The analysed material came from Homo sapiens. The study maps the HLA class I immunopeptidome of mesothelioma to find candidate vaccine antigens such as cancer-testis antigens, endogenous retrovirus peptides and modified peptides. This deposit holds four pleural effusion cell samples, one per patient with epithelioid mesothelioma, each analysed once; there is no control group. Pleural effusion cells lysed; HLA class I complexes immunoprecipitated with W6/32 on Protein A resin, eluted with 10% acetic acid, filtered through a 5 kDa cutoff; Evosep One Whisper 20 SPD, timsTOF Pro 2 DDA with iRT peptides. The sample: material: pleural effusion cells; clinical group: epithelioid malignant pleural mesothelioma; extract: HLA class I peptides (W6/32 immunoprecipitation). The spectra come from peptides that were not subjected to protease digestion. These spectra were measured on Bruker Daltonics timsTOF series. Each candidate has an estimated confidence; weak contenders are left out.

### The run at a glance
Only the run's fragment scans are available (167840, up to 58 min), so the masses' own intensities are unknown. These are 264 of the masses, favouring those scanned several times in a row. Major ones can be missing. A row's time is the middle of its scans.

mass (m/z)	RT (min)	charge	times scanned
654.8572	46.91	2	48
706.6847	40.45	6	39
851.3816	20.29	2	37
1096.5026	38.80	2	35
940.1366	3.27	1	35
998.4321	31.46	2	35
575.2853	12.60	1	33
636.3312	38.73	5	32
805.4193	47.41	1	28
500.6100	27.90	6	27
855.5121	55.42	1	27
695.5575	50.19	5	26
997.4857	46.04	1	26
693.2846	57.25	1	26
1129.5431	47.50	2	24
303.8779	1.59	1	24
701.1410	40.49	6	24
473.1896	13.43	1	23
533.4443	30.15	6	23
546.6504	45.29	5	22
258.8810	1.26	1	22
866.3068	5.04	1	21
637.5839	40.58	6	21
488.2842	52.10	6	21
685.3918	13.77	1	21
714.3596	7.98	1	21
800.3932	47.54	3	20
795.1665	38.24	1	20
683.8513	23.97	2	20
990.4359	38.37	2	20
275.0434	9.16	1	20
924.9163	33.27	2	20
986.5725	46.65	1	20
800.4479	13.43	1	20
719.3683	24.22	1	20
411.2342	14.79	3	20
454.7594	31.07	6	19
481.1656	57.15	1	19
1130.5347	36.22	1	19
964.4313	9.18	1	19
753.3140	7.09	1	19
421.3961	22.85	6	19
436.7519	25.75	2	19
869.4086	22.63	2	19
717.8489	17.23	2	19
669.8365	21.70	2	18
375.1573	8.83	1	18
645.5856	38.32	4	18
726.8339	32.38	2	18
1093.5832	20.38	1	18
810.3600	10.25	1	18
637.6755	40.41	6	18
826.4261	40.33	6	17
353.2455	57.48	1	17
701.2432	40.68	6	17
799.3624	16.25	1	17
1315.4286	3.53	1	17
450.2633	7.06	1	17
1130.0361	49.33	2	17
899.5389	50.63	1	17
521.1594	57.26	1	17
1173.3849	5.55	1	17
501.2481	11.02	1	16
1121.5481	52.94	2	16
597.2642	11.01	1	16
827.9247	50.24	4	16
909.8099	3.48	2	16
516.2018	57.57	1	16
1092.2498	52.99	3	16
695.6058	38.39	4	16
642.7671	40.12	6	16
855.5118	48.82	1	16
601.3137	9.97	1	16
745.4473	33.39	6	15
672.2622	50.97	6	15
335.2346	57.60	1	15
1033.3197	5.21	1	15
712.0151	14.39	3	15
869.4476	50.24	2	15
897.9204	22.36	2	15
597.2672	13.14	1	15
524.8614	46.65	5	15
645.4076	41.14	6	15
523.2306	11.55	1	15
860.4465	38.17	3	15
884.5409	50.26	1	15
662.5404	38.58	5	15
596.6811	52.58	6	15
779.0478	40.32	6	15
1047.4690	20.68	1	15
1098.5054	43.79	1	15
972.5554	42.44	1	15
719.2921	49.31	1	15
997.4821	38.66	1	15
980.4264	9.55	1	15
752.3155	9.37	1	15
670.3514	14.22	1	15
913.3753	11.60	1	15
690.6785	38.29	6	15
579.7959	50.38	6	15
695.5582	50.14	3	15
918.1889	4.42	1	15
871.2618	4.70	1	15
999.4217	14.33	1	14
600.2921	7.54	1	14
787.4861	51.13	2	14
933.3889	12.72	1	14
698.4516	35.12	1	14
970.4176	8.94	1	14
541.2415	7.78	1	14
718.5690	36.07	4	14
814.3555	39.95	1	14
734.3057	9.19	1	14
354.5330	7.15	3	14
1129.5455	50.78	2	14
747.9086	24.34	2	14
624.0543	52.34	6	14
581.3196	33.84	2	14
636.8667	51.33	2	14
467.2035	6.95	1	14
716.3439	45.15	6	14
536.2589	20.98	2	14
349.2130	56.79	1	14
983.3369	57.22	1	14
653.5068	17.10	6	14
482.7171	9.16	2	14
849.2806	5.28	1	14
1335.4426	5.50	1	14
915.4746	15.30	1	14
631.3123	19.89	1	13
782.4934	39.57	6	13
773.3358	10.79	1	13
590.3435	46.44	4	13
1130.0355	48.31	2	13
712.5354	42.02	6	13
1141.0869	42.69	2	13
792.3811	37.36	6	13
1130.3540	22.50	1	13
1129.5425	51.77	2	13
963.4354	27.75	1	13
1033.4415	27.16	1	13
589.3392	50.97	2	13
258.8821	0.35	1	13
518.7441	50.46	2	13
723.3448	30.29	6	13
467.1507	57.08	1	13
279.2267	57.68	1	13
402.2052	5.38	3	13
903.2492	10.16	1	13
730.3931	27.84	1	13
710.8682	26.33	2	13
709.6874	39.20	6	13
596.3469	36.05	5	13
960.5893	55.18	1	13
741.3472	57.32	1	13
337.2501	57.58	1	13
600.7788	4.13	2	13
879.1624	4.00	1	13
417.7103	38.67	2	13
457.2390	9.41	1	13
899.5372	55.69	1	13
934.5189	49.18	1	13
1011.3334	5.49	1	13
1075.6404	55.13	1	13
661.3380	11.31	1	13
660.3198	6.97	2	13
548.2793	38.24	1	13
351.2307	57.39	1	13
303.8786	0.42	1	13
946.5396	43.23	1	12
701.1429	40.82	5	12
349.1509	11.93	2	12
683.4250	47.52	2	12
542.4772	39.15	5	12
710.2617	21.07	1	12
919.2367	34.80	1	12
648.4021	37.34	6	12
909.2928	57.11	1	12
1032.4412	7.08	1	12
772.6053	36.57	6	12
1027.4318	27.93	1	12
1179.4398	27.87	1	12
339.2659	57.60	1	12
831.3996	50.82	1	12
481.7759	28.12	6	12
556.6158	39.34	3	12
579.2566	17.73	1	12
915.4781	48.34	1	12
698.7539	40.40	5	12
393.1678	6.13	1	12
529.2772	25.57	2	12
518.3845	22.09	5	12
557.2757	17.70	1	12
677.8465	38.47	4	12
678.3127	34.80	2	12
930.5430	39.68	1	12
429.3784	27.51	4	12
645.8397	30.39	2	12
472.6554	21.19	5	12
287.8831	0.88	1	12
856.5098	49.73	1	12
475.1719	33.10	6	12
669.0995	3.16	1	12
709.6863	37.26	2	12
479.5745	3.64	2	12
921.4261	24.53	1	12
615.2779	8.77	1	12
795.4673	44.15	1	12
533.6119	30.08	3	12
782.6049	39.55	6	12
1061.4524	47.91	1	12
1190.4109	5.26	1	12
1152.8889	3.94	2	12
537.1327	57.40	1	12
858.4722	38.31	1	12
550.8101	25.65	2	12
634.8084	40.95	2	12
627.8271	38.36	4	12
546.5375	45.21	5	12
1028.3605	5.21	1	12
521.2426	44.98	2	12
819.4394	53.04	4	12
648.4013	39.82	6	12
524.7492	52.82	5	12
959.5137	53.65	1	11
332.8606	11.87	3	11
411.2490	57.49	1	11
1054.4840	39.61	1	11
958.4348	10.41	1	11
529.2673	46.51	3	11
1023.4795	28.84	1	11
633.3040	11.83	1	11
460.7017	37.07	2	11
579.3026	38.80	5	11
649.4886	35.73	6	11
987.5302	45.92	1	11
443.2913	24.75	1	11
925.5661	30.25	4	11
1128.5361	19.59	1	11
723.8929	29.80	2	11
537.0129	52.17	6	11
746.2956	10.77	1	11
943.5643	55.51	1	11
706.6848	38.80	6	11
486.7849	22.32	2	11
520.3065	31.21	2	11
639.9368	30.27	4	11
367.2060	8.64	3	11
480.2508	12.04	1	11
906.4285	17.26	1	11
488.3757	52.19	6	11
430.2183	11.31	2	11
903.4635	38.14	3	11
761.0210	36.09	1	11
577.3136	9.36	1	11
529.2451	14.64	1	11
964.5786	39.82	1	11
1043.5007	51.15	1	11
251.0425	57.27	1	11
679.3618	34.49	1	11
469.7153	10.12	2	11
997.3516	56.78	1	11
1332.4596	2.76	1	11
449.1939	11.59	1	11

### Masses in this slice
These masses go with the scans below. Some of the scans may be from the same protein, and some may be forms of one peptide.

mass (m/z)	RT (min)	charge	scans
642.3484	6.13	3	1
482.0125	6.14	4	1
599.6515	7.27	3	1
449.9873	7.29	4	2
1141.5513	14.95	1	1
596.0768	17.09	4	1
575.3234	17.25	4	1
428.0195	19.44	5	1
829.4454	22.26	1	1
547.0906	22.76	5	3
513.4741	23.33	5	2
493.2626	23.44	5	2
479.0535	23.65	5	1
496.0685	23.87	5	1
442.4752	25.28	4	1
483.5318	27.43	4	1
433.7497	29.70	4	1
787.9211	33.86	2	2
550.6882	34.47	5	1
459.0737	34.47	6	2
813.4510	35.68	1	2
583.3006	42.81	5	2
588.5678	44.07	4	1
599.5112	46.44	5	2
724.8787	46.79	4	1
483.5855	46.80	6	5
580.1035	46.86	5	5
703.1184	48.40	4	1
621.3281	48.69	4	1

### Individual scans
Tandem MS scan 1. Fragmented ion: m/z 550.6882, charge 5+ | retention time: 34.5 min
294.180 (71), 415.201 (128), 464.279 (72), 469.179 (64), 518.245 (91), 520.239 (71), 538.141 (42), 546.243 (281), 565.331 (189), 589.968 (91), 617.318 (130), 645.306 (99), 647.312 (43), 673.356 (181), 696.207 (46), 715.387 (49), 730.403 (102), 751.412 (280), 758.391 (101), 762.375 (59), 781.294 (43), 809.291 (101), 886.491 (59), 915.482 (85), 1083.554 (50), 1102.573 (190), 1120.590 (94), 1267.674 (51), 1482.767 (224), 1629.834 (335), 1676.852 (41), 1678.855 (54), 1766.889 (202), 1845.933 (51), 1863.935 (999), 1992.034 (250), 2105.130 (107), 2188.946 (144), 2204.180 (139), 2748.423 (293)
Peptide: SRNGMVLKPHFHKDWQRRVATW
Confidence in the match: 90%
Fragment matches:
b4+ 415.201
a5+ 518.245
b5+ 546.243
a6+ 617.318
b6+ 645.306
y10++ 673.356
a7+ 730.403
b7+ 758.391
b8+ 886.491
y8+ 1102.573
b10+ 1120.590
b11+ 1267.674
y11+ 1482.767
y12+ 1629.834
y13+ 1766.889
y14-H2O+ 1845.933
y14+ 1863.935
y15+ 1992.034
y16+ 2105.130
y17+ 2204.180

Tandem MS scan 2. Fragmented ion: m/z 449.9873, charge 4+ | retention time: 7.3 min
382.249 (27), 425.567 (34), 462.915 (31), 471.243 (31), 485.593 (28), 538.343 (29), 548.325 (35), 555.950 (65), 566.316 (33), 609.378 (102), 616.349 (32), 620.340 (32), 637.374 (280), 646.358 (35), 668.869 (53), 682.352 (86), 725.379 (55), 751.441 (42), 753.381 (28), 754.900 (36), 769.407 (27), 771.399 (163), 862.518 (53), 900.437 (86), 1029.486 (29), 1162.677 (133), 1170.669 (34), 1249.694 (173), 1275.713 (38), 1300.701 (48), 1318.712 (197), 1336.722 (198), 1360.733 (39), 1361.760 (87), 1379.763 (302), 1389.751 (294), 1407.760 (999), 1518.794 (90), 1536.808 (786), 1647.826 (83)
Peptide: PRKPSAPKKGDSSAEEL
Confidence in the match: 99%
Fragment matches:
b3+ 382.249
b5-H2O+ 548.325
b16+++ 555.950
a6+ 609.378
b12-H2O++ 616.349
b6-NH3+ 620.340
b6+ 637.374
b13++ 668.869
b8+ 862.518
b11+ 1162.677
b12+ 1249.694
b13-H2O+ 1318.712
b13+ 1336.722
a14+ 1379.763
b14-H2O+ 1389.751
b14+ 1407.760
b15-H2O+ 1518.794
b15+ 1536.808
b16-H2O+ 1647.826

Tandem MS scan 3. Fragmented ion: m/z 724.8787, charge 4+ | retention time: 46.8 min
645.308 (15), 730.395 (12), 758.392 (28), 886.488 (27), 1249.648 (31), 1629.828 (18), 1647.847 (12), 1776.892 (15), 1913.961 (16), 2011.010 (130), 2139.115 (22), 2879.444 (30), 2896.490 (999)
Relative to scan 1, this peptide measures about 147.08 Da heavier. Recurring here: scan 1's b6+, b7+ and b8+. Shifted by that mass: scan 1's y8+ to 1249.648 (y9+ here), y11+ to 1629.828 (y12+ here), y12+ to 1776.892 (y13+ here), y13+ to 1913.961 (y14+ here), y14+ to 2011.010 (y15+ here).
Peptide: SRNGMVLKPHFHKDWQRRVATWF
Confidence in the match: 90%
Fragment matches:
b6+ 645.308
a7+ 730.395
b7+ 758.392
b8+ 886.488
y9+ 1249.648
y12+ 1629.828
b14+ 1647.847
y13+ 1776.892
y14+ 1913.961
y15+ 2011.010
y16+ 2139.115
precursor+ 2896.490

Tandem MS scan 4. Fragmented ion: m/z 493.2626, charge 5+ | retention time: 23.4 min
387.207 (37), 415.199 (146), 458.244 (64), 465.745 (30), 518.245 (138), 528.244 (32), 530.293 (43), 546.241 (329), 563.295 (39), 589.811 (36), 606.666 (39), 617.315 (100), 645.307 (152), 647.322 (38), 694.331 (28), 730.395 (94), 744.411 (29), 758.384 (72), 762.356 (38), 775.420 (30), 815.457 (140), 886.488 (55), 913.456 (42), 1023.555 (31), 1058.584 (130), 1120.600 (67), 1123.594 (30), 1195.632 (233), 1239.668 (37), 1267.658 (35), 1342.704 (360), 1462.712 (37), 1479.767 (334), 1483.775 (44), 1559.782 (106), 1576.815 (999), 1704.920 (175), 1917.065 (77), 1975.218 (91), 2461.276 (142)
Compared with scan 1, this peptide measures about 287.13 Da lighter. The peaks in common include that scan's b4+, b5+, b6+, b7+, b8+, b10+ and b11+. Moved by the same mass: scan 1's y8+ to 815.457 (y6+ here), y11+ to 1195.632 (y9+ here), y12+ to 1342.704 (y10+ here), y13+ to 1479.767 (y11+ here), y14+ to 1576.815 (y12+ here).
Peptide: SRNGMVLKPHFHKDWQRRVA
Confidence in the match: 99%
Fragment matches:
a4+ 387.207
b4+ 415.199
y7++ 465.745
a5+ 518.245
b5+ 546.241
y9-NH3++ 589.811
y14+++ 606.666
a6+ 617.315
b6+ 645.307
a7+ 730.395
b7+ 758.384
internal PHFHKD 762.356
y6+ 815.457
b8+ 886.488
y7-NH3+ 913.456
y8+ 1058.584
b10+ 1120.600
y9+ 1195.632
a11+ 1239.668
b11+ 1267.658
y10+ 1342.704
y11-NH3+ 1462.712
y11+ 1479.767
y12-NH3+ 1559.782
y12+ 1576.815
y13+ 1704.920
y15+ 1917.065

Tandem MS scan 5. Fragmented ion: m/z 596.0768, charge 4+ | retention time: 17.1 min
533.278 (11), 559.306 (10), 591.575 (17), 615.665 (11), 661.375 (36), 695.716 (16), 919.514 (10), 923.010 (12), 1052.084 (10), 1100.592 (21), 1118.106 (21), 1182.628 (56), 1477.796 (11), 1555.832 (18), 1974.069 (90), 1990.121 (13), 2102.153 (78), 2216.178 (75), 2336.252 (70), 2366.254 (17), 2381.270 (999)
Peptide: RNVYKKEKARVITEEEKNF
Confidence in the match: 90%
Fragment matches:
b4+ 533.278
b9++ 559.306
precursor-H2O++++ 591.575
b15+++ 615.665
b5+ 661.375
b15++ 923.010
b9-NH3+ 1100.592
b16+ 1974.069
b17+ 2102.153
b18+ 2216.178
precursor+ 2381.270

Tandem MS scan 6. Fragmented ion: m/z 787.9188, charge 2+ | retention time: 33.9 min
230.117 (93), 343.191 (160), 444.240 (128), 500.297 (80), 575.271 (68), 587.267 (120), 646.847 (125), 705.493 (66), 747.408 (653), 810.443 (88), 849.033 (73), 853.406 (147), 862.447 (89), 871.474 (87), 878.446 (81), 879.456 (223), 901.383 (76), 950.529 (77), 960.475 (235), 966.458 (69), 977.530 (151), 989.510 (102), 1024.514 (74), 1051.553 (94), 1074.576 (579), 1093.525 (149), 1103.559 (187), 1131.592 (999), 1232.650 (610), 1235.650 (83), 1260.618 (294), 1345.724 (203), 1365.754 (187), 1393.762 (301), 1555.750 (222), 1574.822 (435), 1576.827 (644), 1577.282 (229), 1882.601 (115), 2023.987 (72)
Peptide: TQLTGPVMPVRNVY
Confidence in the match: 99%
Fragment matches:
b2+ 230.117
b3+ 343.191
b4+ 444.240
y6+ 747.408
b8-H2O+ 810.443
y7+ 878.446
y8-NH3+ 960.475
y8+ 977.530
b10+ 1024.514
y9+ 1074.576
y10+ 1131.592
y11+ 1232.650
y12+ 1345.724
a13+ 1365.754
b13+ 1393.762
precursor+ 1574.822

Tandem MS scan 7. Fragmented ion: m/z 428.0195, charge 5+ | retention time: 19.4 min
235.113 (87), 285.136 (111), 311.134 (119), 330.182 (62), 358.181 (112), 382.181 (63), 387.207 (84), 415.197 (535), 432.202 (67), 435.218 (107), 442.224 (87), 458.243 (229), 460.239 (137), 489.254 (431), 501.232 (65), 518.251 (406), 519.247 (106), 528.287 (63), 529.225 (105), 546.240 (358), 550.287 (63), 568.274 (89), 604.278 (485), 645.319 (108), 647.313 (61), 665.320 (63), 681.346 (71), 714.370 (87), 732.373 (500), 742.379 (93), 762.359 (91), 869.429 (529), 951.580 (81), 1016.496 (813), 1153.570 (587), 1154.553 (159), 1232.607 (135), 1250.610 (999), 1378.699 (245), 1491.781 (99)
Against scan 4, the neutral mass is about 326.22 Da lighter. Shared peaks include that scan's b4+ and b5+. Shifted by that mass: that scan's y6+ to 489.254 (y3+ here), y8+ to 732.373 (y5+ here), y9+ to 869.429 (y6+ here), y10+ to 1016.496 (y7+ here), y12+ to 1250.610 (y9+ here).
Peptide: SRNGMVLKPHFHKDWQR
Confidence in the match: 98%
Fragment matches:
internal PH 235.113
internal HF 285.136
a3+ 330.182
b3+ 358.181
internal PHF 382.181
a4+ 387.207
b4+ 415.197
y6++ 435.218
y10+++ 460.239
y3+ 489.254
a5+ 518.251
internal PHFH 519.247
b5+ 546.240
internal HFHK 550.287
y8-H2O++ 568.274
y4+ 604.278
y10-NH3++ 681.346
y5-H2O+ 714.370
y5+ 732.373
internal PHFHKD 762.359
y6+ 869.429
y7+ 1016.496
y9-H2O+ 1232.607
y9+ 1250.610
y10+ 1378.699
y11+ 1491.781

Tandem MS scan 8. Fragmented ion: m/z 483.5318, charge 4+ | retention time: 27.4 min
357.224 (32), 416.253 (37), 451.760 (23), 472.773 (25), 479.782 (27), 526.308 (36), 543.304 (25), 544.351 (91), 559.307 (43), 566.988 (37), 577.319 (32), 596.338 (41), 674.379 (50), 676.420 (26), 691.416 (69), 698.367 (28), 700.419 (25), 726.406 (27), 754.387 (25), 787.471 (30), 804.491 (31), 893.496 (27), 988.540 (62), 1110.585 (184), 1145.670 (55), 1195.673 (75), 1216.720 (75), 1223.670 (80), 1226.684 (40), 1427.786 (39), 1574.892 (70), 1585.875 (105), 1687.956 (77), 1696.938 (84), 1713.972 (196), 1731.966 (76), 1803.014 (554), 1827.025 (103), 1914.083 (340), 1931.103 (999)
Peptide: SLRMARANARLFGIRAK
Confidence in the match: 99%
Fragment matches:
b3+ 357.224
y5+ 544.351
b5+ 559.307
y6-NH3+ 674.379
y6+ 691.416
b6-NH3+ 698.367
y7-NH3+ 787.471
y7+ 804.491
b10-NH3+ 1110.585
y10+ 1145.670
y11+ 1216.720
b11-NH3+ 1223.670
b13-NH3+ 1427.786
y14+ 1574.892
b15-NH3+ 1696.938
b15+ 1713.972
y16-NH3+ 1827.025
precursor+ 1931.103

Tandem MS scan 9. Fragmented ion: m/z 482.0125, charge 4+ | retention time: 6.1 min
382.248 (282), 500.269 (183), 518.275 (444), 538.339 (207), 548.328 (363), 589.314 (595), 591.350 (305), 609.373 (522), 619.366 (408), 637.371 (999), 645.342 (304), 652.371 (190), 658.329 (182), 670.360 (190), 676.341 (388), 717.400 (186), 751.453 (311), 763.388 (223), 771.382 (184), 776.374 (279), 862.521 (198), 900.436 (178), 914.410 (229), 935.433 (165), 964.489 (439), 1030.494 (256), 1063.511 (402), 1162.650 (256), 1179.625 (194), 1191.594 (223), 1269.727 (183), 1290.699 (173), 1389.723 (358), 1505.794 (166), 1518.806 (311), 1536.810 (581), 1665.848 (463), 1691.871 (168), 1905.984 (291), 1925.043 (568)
Relative to scan 2, this peptide measures about 128.10 Da heavier. Recurring here: scan 2's b3+, b6+, b8+ and b15+.
Peptide: PRKPSAPKKGDSSAEELK
Confidence in the match: 98%
Fragment matches:
b3+ 382.248
y4-H2O+ 500.269
y4+ 518.275
b5-H2O+ 548.328
y5+ 589.314
a6+ 609.373
b6-H2O+ 619.366
b6+ 637.371
y6-H2O+ 658.329
y6+ 676.341
b7-NH3+ 717.400
y7+ 763.388
b8+ 862.521
y9+ 935.433
y10+ 1063.511
b11+ 1162.650
y11+ 1191.594
b14-H2O+ 1389.723
b15-H2O+ 1518.806
b15+ 1536.810
b16+ 1665.848
precursor+ 1925.043

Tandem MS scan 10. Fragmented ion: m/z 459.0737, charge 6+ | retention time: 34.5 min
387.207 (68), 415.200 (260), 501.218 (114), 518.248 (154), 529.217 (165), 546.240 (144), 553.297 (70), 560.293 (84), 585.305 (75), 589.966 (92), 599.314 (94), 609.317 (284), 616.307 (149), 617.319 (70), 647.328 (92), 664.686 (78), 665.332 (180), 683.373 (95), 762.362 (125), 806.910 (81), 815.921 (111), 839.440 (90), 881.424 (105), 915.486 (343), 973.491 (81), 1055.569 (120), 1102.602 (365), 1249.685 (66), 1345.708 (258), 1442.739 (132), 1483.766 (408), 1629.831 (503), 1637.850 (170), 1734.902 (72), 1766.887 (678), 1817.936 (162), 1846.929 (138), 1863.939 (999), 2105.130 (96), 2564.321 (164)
The same neutral mass as scan 1, at another charge and at about the same time. Recurring here: that scan's b4+, b5+, y12+, y13+, y14+ and y16+.
Peptide: SRNGMVLKPHFHKDWQRRVATW
Confidence in the match: 90%
Fragment matches:
a4+ 387.207
b4+ 415.200
a5+ 518.248
b5-NH3+ 529.217
b5+ 546.240
y9++ 609.317
y15+++ 664.686
internal PHFHKD 762.362
y12-NH3++ 806.910
b14-NH3++ 815.921
y8+ 1102.602
y10+ 1345.708
y12+ 1629.831
y13+ 1766.887
y14-NH3+ 1846.929
y14+ 1863.939
y16+ 2105.130

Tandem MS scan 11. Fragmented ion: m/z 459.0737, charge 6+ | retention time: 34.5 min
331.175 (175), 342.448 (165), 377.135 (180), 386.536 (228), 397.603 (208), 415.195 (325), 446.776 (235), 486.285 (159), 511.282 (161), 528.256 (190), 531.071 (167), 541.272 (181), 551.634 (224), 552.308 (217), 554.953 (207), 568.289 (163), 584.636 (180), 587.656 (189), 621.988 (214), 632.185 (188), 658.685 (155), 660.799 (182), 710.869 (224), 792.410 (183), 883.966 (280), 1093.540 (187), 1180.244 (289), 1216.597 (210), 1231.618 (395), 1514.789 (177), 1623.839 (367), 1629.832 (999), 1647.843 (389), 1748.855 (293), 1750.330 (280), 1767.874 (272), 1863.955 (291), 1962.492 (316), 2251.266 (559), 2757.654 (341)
The same precursor as scan 10 and at about the same time. Recurring here: scan 10's b4+, y12+ and y14+.
Peptide: SRNGMVLKPHFHKDWQRRVATW
Confidence in the match: 60%
Lower-ranked matches: something unlisted (confidence 40%)
Fragment matches:
b4+ 415.195
internal FHKD 528.256
y14+++ 621.988
y13++ 883.966
b13-H2O+ 1514.789
y12+ 1629.832
b14+ 1647.843
y13-H2O+ 1748.855
y14+ 1863.955

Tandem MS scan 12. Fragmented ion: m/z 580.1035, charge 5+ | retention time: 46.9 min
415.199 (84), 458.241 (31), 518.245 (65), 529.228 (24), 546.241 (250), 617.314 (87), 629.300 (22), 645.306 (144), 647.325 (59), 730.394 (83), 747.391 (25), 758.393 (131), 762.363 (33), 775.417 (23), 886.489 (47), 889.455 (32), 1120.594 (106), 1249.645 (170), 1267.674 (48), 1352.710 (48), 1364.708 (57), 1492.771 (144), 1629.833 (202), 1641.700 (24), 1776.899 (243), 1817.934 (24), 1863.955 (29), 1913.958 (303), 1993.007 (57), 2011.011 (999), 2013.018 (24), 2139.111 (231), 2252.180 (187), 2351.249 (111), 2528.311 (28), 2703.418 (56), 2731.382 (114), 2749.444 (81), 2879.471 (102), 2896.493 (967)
The same neutral mass as scan 3, in a different charge state and at about the same time. Shared peaks include scan 3's b7+, b8+, y9+, y12+, y13+, y14+, y15+ and y16+.
Peptide: SRNGMVLKPHFHKDWQRRVATWF
Confidence in the match: 98%
Fragment matches:
b4+ 415.199
internal VATW 458.241
a5+ 518.245
b5+ 546.241
a6+ 617.314
b6+ 645.306
a7+ 730.394
b7+ 758.393
internal PHFHKD 762.363
b8+ 886.489
b10+ 1120.594
y9+ 1249.645
b11+ 1267.674
y11+ 1492.771
y12+ 1629.833
y13+ 1776.899
y14+ 1913.958
y15-H2O+ 1993.007
y15+ 2011.011
y16+ 2139.111
y17+ 2252.180
y18+ 2351.249
b21-NH3+ 2528.311
a22+ 2703.418
b22+ 2731.382
precursor+ 2896.493

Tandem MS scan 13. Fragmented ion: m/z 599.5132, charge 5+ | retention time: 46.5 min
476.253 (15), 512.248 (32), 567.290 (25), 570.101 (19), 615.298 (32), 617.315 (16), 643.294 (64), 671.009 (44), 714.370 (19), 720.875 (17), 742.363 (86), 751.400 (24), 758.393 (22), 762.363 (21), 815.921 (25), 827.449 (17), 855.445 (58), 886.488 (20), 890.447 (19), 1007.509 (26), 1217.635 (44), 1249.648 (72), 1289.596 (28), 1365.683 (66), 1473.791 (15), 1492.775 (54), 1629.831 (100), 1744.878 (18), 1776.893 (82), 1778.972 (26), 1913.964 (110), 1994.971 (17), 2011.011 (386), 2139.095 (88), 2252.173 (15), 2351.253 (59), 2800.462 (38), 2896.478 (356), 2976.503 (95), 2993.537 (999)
Compared with scan 3, this peptide measures about 97.04 Da heavier. Shared peaks include scan 3's y9+, y13+, y14+, y15+ and y16+. Shifted by that mass: scan 3's b6+ to 742.363 (b7+ here), b7+ to 855.445 (b8+ here), b14+ to 1744.878 (b15+ here).
Peptide: PSRNGMVLKPHFHKDWQRRVATWF
Confidence in the match: 90%
Fragment matches:
b5+ 512.248
a6+ 615.298
b6+ 643.294
y15+++ 671.009
a7+ 714.370
b7+ 742.363
b13++ 751.400
internal PHFHKD 762.363
a8+ 827.449
b8+ 855.445
b11+ 1217.635
y9+ 1249.648
y11+ 1492.775
b15+ 1744.878
y13+ 1776.893
y14+ 1913.964
y15+ 2011.011
y16+ 2139.095
y17+ 2252.173
y18+ 2351.253
y23+ 2896.478
precursor+ 2993.537

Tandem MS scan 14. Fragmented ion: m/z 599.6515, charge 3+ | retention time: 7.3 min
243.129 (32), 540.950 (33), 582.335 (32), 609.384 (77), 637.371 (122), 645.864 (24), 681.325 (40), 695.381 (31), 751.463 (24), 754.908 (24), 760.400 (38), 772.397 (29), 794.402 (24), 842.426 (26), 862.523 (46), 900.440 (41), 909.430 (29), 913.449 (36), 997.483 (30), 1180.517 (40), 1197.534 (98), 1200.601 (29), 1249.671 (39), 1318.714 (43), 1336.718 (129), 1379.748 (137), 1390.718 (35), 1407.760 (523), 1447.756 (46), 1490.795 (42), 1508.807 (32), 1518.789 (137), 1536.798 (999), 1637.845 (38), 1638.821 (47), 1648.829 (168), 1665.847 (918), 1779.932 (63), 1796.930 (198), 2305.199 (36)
Same neutral mass as scan 2, in a different charge state and at about the same time. Recurring here: that scan's b6+, b8+, b12+, b13+, b14+ and b15+.
Peptide: PRKPSAPKKGDSSAEEL
Confidence in the match: 99%
Fragment matches:
y2-H2O+ 243.129
a6+ 609.384
b6+ 637.371
b14-H2O++ 695.381
b15-NH3++ 760.400
y15++ 772.397
b8+ 862.523
b12+ 1249.671
b13-H2O+ 1318.714
b13+ 1336.718
a14+ 1379.748
b14-NH3+ 1390.718
b14+ 1407.760
a15+ 1508.807
b15-H2O+ 1518.789
b15+ 1536.798
a16+ 1637.845
b16-NH3+ 1648.829
b16+ 1665.847
precursor+ 1796.930

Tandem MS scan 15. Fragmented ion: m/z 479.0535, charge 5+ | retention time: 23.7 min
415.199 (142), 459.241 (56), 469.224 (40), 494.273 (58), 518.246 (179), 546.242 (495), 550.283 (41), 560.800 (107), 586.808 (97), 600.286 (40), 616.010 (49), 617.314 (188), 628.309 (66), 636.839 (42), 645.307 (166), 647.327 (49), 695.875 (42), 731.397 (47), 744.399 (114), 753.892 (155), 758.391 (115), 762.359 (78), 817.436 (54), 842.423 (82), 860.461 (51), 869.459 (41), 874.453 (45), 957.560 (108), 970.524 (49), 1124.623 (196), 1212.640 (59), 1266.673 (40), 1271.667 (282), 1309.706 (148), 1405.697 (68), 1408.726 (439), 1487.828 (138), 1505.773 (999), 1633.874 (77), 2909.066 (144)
Compared with scan 4, the neutral mass is about 71.05 Da lighter. Shared peaks include scan 4's b4+, b5+, b6+ and b7+. Shifted by that mass: that scan's y10+ to 1271.667 (y9+ here), y11+ to 1408.726 (y10+ here), y12+ to 1505.773 (y11+ here), y13+ to 1633.874 (y12+ here).
Peptide: SRNGMVLKPHFHKDWQRRV
Confidence in the match: 99%
Fragment matches:
b4+ 415.199
y7++ 494.273
a5+ 518.246
b5+ 546.242
internal HFHK 550.283
b10++ 560.800
y14+++ 616.010
a6+ 617.314
b6+ 645.307
internal PHFHK 647.327
b7+ 758.391
internal PHFHKD 762.359
y12++ 817.436
y6-NH3+ 842.423
b8-NH3+ 869.459
y7-NH3+ 970.524
y9+ 1271.667
y10+ 1408.726
y11+ 1505.773
y12+ 1633.874

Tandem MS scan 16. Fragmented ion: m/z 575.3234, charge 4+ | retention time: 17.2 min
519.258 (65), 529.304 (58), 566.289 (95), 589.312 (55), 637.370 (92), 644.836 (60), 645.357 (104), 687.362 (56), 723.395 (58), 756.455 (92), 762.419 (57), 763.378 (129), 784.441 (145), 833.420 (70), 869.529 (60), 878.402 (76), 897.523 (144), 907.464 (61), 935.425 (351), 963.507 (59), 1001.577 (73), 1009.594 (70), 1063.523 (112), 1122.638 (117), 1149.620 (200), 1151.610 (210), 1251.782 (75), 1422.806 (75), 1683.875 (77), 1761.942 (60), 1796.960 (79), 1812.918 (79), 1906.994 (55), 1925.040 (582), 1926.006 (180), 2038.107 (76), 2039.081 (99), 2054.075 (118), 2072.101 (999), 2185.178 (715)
Relative to scan 9, this peptide measures about 373.24 Da heavier. Recurring here: scan 9's y5+, y7+, y9+ and y10+. Moved by the same mass: that scan's b16+ to 2039.081 (b19+ here).
Peptide: ILFPRKPSAPKKGDSSAEELK
Confidence in the match: 99%
Fragment matches:
y5+ 589.312
internal PRKPSA 637.370
y12++ 644.836
y7+ 763.378
y8+ 878.402
y9+ 935.425
y10+ 1063.523
y18+ 1925.040
b19+ 2039.081
y19-H2O+ 2054.075
y19+ 2072.101
y20+ 2185.178

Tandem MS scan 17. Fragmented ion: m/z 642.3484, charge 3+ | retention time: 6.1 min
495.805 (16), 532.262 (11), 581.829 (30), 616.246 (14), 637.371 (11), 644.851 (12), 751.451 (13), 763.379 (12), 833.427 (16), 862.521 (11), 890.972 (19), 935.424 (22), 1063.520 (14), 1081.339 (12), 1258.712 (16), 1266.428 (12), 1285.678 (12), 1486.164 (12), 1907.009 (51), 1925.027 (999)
The same neutral mass as scan 9, at another charge and at about the same time. The peaks in common include that scan's b6+, b8+, y7+, y9+ and y10+.
Peptide: PRKPSAPKKGDSSAEELK
Confidence in the match: 90%
Fragment matches:
b9++ 495.805
y10++ 532.262
b11++ 581.829
b6+ 637.371
y7+ 763.379
b16++ 833.427
b8+ 862.521
y9+ 935.424
y10+ 1063.520
precursor+ 1925.027

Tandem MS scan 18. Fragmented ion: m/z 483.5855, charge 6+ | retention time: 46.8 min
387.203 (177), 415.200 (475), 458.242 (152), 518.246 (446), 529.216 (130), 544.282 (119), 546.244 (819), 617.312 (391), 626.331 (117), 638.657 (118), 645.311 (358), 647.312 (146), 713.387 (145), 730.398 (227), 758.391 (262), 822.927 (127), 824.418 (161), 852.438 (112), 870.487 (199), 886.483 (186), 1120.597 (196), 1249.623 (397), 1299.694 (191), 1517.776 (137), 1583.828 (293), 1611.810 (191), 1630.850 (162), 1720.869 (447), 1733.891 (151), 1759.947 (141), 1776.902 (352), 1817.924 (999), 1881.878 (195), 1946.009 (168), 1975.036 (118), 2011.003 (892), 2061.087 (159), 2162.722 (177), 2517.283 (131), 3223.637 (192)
The same neutral mass as scan 12, in a different charge state and at about the same time. The peaks in common include that scan's b5+, b6+, b7+, b8+, b10+, y9+, y13+ and y15+.
Peptide: SRNGMVLKPHFHKDWQRRVATWF
Confidence in the match: 90%
Fragment matches:
a4+ 387.203
b4+ 415.200
internal VATW 458.242
a5+ 518.246
b5-NH3+ 529.216
b5+ 546.244
a6+ 617.312
y14+++ 638.657
b6+ 645.311
a7+ 730.398
b7+ 758.391
b14++ 824.418
b8+ 886.483
b10+ 1120.597
y9+ 1249.623
y12-H2O+ 1611.810
y13+ 1776.902
y15+ 2011.003

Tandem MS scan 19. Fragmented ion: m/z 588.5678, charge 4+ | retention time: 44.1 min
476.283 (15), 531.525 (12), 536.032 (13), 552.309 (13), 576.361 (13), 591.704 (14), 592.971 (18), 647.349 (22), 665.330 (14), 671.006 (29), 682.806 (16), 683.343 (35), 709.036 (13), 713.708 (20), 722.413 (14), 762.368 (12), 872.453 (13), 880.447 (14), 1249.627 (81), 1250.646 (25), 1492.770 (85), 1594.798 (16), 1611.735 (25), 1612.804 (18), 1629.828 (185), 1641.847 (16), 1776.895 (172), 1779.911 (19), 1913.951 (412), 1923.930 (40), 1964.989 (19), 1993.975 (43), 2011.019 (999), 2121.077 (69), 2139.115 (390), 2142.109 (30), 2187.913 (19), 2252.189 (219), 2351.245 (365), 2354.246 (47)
Against scan 12, this peptide measures about 545.24 Da lighter. The peaks in common include that scan's y11+, y12+, y13+, y14+, y15+, y16+ and y17+.
Peptide: VLKPHFHKDWQRRVATWF
Confidence in the match: 90%
Fragment matches:
y13+++ 592.971
y15+++ 671.006
y16+++ 713.708
internal PHFHKD 762.368
y13-NH3++ 880.447
y11+ 1492.770
y12-NH3+ 1612.804
y12+ 1629.828
y13+ 1776.895
y14+ 1913.951
y15-NH3+ 1993.975
y15+ 2011.019
y16-H2O+ 2121.077
y16+ 2139.115
y17+ 2252.189
precursor+ 2351.245

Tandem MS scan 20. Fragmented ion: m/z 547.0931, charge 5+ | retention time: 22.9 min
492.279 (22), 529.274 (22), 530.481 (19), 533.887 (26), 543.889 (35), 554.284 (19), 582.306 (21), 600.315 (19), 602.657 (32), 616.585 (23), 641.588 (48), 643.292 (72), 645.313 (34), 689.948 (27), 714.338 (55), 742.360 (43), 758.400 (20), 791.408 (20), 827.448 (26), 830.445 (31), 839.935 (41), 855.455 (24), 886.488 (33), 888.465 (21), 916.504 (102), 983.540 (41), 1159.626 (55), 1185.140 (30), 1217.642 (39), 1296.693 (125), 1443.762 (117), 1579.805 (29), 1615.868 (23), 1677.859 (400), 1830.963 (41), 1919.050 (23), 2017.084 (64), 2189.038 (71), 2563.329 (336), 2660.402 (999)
Peptide: APSRNGMVLKPHFHKDWQRRVAT
Confidence in the match: 90%
Fragment matches:
y14+++ 602.657
internal PSRNGM 643.292
b7+ 714.338
y13-H2O++ 830.445
y7+ 916.504
y9+ 1159.626
y10+ 1296.693
y11+ 1443.762
y13+ 1677.859
y15+ 1919.050
y21+ 2563.329
y22+ 2660.402

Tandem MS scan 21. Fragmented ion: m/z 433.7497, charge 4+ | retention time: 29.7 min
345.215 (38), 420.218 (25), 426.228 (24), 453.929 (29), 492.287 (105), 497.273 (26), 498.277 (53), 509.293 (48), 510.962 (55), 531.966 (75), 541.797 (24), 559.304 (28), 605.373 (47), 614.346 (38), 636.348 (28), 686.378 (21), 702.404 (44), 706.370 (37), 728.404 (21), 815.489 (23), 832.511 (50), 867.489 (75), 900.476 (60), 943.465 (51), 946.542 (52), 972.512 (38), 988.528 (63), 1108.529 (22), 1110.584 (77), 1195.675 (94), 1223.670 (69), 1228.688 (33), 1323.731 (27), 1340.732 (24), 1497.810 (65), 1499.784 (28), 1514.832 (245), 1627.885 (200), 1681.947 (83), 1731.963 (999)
Compared with scan 8, this peptide measures about 199.13 Da lighter. Recurring here: that scan's b5+. Moved by the same mass: that scan's y5+ to 345.215 (y3+ here), y6+ to 492.287 (y4+ here), y7+ to 605.373 (y5+ here), y10+ to 946.542 (y8+ here).
Peptide: SLRMARANARLFGIR
Confidence in the match: 99%
Fragment matches:
y3+ 345.215
y4+ 492.287
y9++ 509.293
b5+ 559.304
y5+ 605.373
y11-NH3++ 614.346
y7-NH3+ 815.489
y7+ 832.511
b8+ 900.476
y8+ 946.542
b10-NH3+ 1110.584
b11-NH3+ 1223.670
y13-NH3+ 1514.832
y14-NH3+ 1627.885
precursor+ 1731.963

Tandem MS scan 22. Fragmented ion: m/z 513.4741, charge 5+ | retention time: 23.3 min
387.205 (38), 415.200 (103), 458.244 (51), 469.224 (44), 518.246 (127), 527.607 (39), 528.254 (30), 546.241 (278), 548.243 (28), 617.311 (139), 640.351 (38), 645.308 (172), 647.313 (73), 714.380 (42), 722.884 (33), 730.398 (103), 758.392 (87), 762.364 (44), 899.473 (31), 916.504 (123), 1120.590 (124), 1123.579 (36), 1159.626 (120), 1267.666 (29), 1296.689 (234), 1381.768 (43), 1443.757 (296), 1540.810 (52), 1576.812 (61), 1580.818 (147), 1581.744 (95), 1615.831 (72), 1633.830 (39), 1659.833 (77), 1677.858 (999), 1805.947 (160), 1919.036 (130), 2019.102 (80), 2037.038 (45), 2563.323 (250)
Relative to scan 4, the neutral mass is about 101.06 Da heavier. Recurring here: scan 4's b4+, b5+, b6+, b7+, b10+ and b11+. Shifted by that mass: scan 4's y6+ to 916.504 (y7+ here), y8+ to 1159.626 (y9+ here), y9+ to 1296.689 (y10+ here), y10+ to 1443.757 (y11+ here), y11+ to 1580.818 (y12+ here).
Peptide: SRNGMVLKPHFHKDWQRRVAT
Confidence in the match: 99%
Fragment matches:
a4+ 387.205
b4+ 415.200
a5+ 518.246
y12+++ 527.607
internal FHKD 528.254
b5+ 546.241
a6+ 617.311
y15+++ 640.351
b6+ 645.308
a7+ 730.398
b7+ 758.392
internal PHFHKD 762.364
y7-NH3+ 899.473
y7+ 916.504
b10+ 1120.590
y9+ 1159.626
b11+ 1267.666
y10+ 1296.689
y11+ 1443.757
y12+ 1580.818
y13-H2O+ 1659.833
y13+ 1677.858
y14+ 1805.947
y15+ 1919.036
precursor+ 2563.323

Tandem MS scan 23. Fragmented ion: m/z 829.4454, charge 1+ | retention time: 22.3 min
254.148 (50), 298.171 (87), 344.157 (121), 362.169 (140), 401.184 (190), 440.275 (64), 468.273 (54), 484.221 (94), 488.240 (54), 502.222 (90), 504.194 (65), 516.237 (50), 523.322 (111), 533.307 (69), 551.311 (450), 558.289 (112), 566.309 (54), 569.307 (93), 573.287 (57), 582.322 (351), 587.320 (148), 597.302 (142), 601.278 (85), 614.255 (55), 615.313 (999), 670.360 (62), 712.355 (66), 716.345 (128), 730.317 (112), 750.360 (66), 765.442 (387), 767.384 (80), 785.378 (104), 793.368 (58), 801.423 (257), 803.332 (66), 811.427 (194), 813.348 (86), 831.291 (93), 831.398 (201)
Peptide: LTGPVM[Oxidation]PV
Confidence in the match: 98%
Fragment matches:
internal GPV 254.148
y3-CH4SO+ 298.171
y3-H2O+ 344.157
y3+ 362.169
internal GPVM[Oxidation] 401.184
a5+ 440.275
b5+ 468.273
y6-CH4SO+ 551.311
y5+ 558.289
a6+ 587.320
b6-H2O+ 597.302
b6+ 615.313
b7+ 712.355
y7+ 716.345
precursor-CH4SO+ 765.442
precursor-H2O+ 811.427

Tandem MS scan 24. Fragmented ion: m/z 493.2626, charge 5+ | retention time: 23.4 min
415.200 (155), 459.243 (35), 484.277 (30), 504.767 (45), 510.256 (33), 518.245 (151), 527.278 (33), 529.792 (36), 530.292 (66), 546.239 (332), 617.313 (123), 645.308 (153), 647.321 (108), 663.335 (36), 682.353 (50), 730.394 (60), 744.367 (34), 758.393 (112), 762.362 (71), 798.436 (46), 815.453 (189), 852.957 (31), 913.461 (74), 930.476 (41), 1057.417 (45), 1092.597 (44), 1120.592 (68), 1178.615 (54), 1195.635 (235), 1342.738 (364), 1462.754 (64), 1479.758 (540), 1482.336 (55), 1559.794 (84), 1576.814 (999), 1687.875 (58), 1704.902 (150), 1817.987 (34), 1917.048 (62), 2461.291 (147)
The same precursor as scan 4 and at about the same time. Recurring here: scan 4's b7+, b10+, y6+, y9+, y11+, y12+, y13+ and y15+.
Peptide: SRNGMVLKPHFHKDWQRRVA
Confidence in the match: 99%
Fragment matches:
b4+ 415.200
a5+ 518.245
y8++ 529.792
b5+ 546.239
a6+ 617.313
b6+ 645.308
y10-NH3++ 663.335
a7+ 730.394
b7+ 758.393
internal PHFHKD 762.362
y6-NH3+ 798.436
y6+ 815.453
y13++ 852.957
y7-NH3+ 913.461
y7+ 930.476
a10+ 1092.597
b10+ 1120.592
y9-NH3+ 1178.615
y9+ 1195.635
y11+ 1479.758
y12-NH3+ 1559.794
y12+ 1576.814
y13-NH3+ 1687.875
y13+ 1704.902
y14+ 1817.987
y15+ 1917.048

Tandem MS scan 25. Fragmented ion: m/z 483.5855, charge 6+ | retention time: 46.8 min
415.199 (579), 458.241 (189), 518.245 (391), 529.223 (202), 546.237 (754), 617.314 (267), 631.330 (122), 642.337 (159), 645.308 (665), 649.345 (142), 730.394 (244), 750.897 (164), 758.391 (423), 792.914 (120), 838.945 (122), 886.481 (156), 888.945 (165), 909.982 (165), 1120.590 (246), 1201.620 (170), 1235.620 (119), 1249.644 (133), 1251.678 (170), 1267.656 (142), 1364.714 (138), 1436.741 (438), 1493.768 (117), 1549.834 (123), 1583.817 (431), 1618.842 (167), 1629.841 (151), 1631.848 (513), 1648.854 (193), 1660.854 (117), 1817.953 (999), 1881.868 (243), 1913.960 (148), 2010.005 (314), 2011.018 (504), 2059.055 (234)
Same precursor as scan 18 and at about the same time. Shared peaks include scan 18's b4+, b5+, b6+, b7+, b8+, b10+, y9+ and y15+.
Peptide: SRNGMVLKPHFHKDWQRRVATWF
Confidence in the match: 90%
Fragment matches:
b4+ 415.199
internal VATW 458.241
a5+ 518.245
b5-NH3+ 529.223
b5+ 546.237
a6+ 617.314
b6+ 645.308
a7+ 730.394
b7+ 758.391
b8+ 886.481
y13++ 888.945
b10+ 1120.590
y9+ 1249.644
b11+ 1267.656
y12+ 1629.841
y14+ 1913.960
y15+ 2011.018

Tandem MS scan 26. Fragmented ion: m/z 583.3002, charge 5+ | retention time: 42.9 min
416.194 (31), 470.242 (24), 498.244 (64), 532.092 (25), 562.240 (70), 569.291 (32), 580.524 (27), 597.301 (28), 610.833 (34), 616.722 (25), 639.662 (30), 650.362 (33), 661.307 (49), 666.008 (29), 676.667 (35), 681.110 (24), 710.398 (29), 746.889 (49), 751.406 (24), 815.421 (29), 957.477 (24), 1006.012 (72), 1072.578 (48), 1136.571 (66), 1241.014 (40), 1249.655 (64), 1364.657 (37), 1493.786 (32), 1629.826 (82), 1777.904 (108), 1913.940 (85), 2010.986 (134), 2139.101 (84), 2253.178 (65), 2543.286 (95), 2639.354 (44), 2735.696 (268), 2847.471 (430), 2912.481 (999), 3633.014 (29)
Against scan 3, the neutral mass is about 15.98 Da heavier. Shared peaks include scan 3's y9+, y12+, y14+, y15+ and y16+.
Peptide: SRNGM[Oxidation]VLKPHFHKDWQRRVATWF
Confidence in the match: 90%
Fragment matches:
b5-CH4SO+ 498.244
b5+ 562.240
b6-CH4SO+ 597.301
b6+ 661.307
b7-CH4SO+ 710.398
y11++ 746.889
y17+++ 751.406
y12++ 815.421
y14++ 957.477
y15++ 1006.012
b10+ 1136.571
y9+ 1249.655
y10+ 1364.657
y12+ 1629.826
y14+ 1913.940
y15+ 2010.986
y16+ 2139.101
b21-H2O+ 2543.286
precursor+ 2912.481

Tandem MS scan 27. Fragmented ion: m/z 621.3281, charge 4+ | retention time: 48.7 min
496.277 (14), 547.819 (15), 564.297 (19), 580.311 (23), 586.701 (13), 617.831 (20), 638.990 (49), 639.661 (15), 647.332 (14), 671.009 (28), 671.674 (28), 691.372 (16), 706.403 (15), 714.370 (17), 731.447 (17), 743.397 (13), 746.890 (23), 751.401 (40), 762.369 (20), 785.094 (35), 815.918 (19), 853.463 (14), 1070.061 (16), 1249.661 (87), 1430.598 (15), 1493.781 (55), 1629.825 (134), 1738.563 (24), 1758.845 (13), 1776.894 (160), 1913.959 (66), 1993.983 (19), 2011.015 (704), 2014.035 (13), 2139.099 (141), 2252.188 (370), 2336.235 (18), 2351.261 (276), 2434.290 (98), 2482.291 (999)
Against scan 19, this peptide measures about 131.04 Da heavier. Shared peaks include scan 19's y12+, y13+, y14+, y15+, y15+++, y16+ and y17+.
Peptide: MVLKPHFHKDWQRRVATWF
Confidence in the match: 99%
Fragment matches:
internal PHFHK 647.332
y15+++ 671.009
b6+ 706.403
y11++ 746.890
y17+++ 751.401
internal PHFHKD 762.369
b7+ 853.463
y16++ 1070.061
y9+ 1249.661
y12+ 1629.825
y13+ 1776.894
y14+ 1913.959
y15-NH3+ 1993.983
y15+ 2011.015
y16+ 2139.099
y17+ 2252.188
y18+ 2351.261
precursor+ 2482.291

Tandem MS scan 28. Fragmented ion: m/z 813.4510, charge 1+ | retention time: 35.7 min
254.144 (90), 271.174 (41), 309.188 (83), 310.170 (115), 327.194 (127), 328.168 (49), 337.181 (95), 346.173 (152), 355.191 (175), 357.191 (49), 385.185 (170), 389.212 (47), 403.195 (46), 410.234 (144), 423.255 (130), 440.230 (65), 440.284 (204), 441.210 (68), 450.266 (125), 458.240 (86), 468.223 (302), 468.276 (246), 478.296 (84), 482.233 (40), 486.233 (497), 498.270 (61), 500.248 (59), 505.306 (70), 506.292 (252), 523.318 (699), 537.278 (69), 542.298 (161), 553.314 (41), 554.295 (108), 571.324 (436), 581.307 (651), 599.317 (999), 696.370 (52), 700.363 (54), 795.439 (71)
Relative to scan 23, this peptide measures about 15.99 Da lighter. Shared peaks include that scan's b5+. Shifted by that mass: that scan's b6+ to 599.317, b7+ to 696.370, y3+ to 346.173, y5+ to 542.298, y7+ to 700.363.
Peptide: LTGPVMPV
Confidence in the match: 99%
Fragment matches:
internal GPV 254.144
y3-H2O+ 328.168
y3+ 346.173
internal TGPV 355.191
internal GPVM 385.185
a5+ 440.284
b5-H2O+ 450.266
b5+ 468.276
y5+ 542.298
a6+ 571.324
b6-H2O+ 581.307
b6+ 599.317
b7+ 696.370
y7+ 700.363
precursor-H2O+ 795.439

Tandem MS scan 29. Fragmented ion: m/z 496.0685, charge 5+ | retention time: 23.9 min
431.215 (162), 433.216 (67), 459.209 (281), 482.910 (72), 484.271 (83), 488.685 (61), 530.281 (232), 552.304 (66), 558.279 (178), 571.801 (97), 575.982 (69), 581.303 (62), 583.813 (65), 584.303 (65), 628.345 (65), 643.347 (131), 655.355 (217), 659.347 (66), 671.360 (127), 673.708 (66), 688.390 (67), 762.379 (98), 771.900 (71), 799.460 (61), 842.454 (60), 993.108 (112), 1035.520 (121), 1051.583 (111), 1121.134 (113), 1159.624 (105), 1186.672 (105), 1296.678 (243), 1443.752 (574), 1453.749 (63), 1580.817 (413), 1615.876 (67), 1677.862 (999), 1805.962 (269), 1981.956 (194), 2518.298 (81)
Compared with scan 22, this peptide measures about 87.03 Da lighter. Shared peaks include that scan's y9+, y10+, y11+, y12+, y13+ and y14+. Shifted by that mass: that scan's b5+ to 459.209 (b4+ here), b6+ to 558.279 (b5+ here), b7+ to 671.360 (b6+ here).
Peptide: RNGMVLKPHFHKDWQRRVAT
Confidence in the match: 90%
Fragment matches:
a4+ 431.215
b4+ 459.209
a5+ 530.281
b5+ 558.279
y9-NH3++ 571.801
b11++ 659.347
b6+ 671.360
b13-H2O++ 771.900
b7+ 799.460
y9+ 1159.624
y10+ 1296.678
y11+ 1443.752
y12+ 1580.817
y13+ 1677.862
y14+ 1805.962

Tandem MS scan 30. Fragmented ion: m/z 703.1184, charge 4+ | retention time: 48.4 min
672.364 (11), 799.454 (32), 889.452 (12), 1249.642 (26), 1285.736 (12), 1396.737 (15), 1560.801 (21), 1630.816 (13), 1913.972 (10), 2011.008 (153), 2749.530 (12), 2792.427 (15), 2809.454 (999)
Compared with scan 18, this peptide measures about 87.02 Da lighter. The peaks in common include that scan's y9+ and y15+. Moved by the same mass: scan 18's b8+ to 799.454 (b7+ here).
Peptide: RNGMVLKPHFHKDWQRRVATWF
Confidence in the match: 60%
Lower-ranked matches: something unlisted (confidence 40%)
Fragment matches:
b7+ 799.454
y9+ 1249.642
b13+ 1560.801
y14+ 1913.972
y15+ 2011.008
precursor+ 2809.454

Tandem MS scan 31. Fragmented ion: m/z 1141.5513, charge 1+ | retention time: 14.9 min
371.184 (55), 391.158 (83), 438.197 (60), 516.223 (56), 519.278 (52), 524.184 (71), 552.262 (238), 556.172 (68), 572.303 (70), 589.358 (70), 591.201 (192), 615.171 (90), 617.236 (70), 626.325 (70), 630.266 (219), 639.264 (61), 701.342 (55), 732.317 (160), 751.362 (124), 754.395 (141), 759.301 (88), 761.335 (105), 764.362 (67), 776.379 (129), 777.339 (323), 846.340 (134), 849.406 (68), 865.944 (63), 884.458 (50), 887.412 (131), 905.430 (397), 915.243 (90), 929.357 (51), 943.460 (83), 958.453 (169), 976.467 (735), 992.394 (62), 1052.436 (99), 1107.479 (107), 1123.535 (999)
Peptide: EEEKNFKAF
Confidence in the match: 99%
Fragment matches:
b4+ 516.223
y5+ 626.325
b5+ 630.266
b6+ 777.339
b7-H2O+ 887.412
b7+ 905.430
b8-H2O+ 958.453
b8+ 976.467
precursor-H2O+ 1123.535

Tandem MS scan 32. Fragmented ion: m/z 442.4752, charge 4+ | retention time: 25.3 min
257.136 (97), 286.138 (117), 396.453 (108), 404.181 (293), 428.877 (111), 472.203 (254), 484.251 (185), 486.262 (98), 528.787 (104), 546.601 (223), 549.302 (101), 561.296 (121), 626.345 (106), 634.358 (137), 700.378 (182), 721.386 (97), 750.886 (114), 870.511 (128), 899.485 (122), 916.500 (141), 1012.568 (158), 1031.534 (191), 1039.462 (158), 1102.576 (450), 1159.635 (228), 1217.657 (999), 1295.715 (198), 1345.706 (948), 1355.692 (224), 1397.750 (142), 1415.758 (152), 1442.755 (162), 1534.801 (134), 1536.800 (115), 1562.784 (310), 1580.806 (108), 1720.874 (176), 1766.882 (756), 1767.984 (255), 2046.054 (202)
Peptide: HFHKDWQRRVATW
Confidence in the match: 90%
Fragment matches:
a2+ 257.136
b3-H2O+ 404.181
y7-NH3+ 899.485
y7+ 916.500
y8+ 1102.576
y10+ 1345.706
a12+ 1534.801
b12+ 1562.784
precursor+ 1766.882

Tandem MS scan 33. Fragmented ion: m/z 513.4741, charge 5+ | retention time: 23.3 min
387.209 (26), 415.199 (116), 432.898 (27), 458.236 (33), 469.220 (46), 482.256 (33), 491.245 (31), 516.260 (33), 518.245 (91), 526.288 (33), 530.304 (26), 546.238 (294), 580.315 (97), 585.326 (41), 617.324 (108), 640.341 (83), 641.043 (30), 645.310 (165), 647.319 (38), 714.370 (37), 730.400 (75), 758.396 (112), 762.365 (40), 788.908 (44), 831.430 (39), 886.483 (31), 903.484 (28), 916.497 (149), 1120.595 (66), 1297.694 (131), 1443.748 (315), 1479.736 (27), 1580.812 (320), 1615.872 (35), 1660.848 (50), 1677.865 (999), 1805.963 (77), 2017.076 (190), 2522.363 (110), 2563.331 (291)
The same precursor as scan 22 and at about the same time. Recurring here: scan 22's b7+, b10+, y7+, y11+, y12+, y13+, y14+ and y15+++.
Peptide: SRNGMVLKPHFHKDWQRRVAT
Confidence in the match: 99%
Fragment matches:
y9+++ 387.209
b4+ 415.199
y10+++ 432.898
y8++ 516.260
a5+ 518.245
b5+ 546.238
y9++ 580.315
y5-NH3+ 585.326
y15+++ 640.341
b6+ 645.310
a7+ 730.400
b7+ 758.396
internal PHFHKD 762.365
b8+ 886.483
y14++ 903.484
y7+ 916.497
b10+ 1120.595
y11+ 1443.748
y12+ 1580.812
y13-NH3+ 1660.848
y13+ 1677.865
y14+ 1805.963
precursor+ 2563.331

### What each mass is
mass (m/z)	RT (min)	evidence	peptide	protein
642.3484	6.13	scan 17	PRKPSAPKKGDSSAEELK	RPL13
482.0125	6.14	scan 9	PRKPSAPKKGDSSAEELK	RPL13
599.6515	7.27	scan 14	PRKPSAPKKGDSSAEEL	RPL13
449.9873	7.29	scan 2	PRKPSAPKKGDSSAEEL	RPL13
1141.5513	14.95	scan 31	EEEKNFKAF	RPL13
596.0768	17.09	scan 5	RNVYKKEKARVITEEEKNF	RPL13
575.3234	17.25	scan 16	ILFPRKPSAPKKGDSSAEELK	RPL13
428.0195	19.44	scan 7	SRNGMVLKPHFHKDWQR	RPL13
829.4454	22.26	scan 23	LTGPVM[Oxidation]PV	RPL13
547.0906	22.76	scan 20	APSRNGMVLKPHFHKDWQRRVAT	RPL13
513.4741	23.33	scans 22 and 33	SRNGMVLKPHFHKDWQRRVAT	RPL13
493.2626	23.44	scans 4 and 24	SRNGMVLKPHFHKDWQRRVA	RPL13
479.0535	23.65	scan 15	SRNGMVLKPHFHKDWQRRV	RPL13
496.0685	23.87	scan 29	RNGMVLKPHFHKDWQRRVAT	RPL13
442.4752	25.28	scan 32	HFHKDWQRRVATW	RPL13
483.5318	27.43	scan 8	SLRMARANARLFGIRAK	RPL13
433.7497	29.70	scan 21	SLRMARANARLFGIR	RPL13
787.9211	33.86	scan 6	TQLTGPVMPVRNVY	RPL13
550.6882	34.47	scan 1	SRNGMVLKPHFHKDWQRRVATW	RPL13
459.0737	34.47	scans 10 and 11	SRNGMVLKPHFHKDWQRRVATW	RPL13
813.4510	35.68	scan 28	LTGPVMPV	RPL13
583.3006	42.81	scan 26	SRNGM[Oxidation]VLKPHFHKDWQRRVATWF	RPL13
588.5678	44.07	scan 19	VLKPHFHKDWQRRVATWF	RPL13
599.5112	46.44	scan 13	PSRNGMVLKPHFHKDWQRRVATWF	RPL13
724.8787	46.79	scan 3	SRNGMVLKPHFHKDWQRRVATWF	RPL13
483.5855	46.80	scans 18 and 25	SRNGMVLKPHFHKDWQRRVATWF	RPL13
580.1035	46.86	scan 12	SRNGMVLKPHFHKDWQRRVATWF	RPL13
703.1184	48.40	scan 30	RNGMVLKPHFHKDWQRRVATWF (uncertain)	RPL13, if the peptide is right
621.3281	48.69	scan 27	MVLKPHFHKDWQRRVATWF	RPL13

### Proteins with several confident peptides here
- Scans 1, 2, 3, 4, 5, 6, 7, 8, 9, 10, 12, 13, 14, 15, 16, 17, 18, 19, 20, 21, 22, 23, 24, 25, 26, 27, 28, 29, 31, 32 and 33: 21 peptides of Large ribosomal subunit protein eL13 (RPL13, P26373). These scans cover residues 2-26, 125-145, 148-179 and 181-197 of its 211 residues. Scans 11 and 30 may belong here too.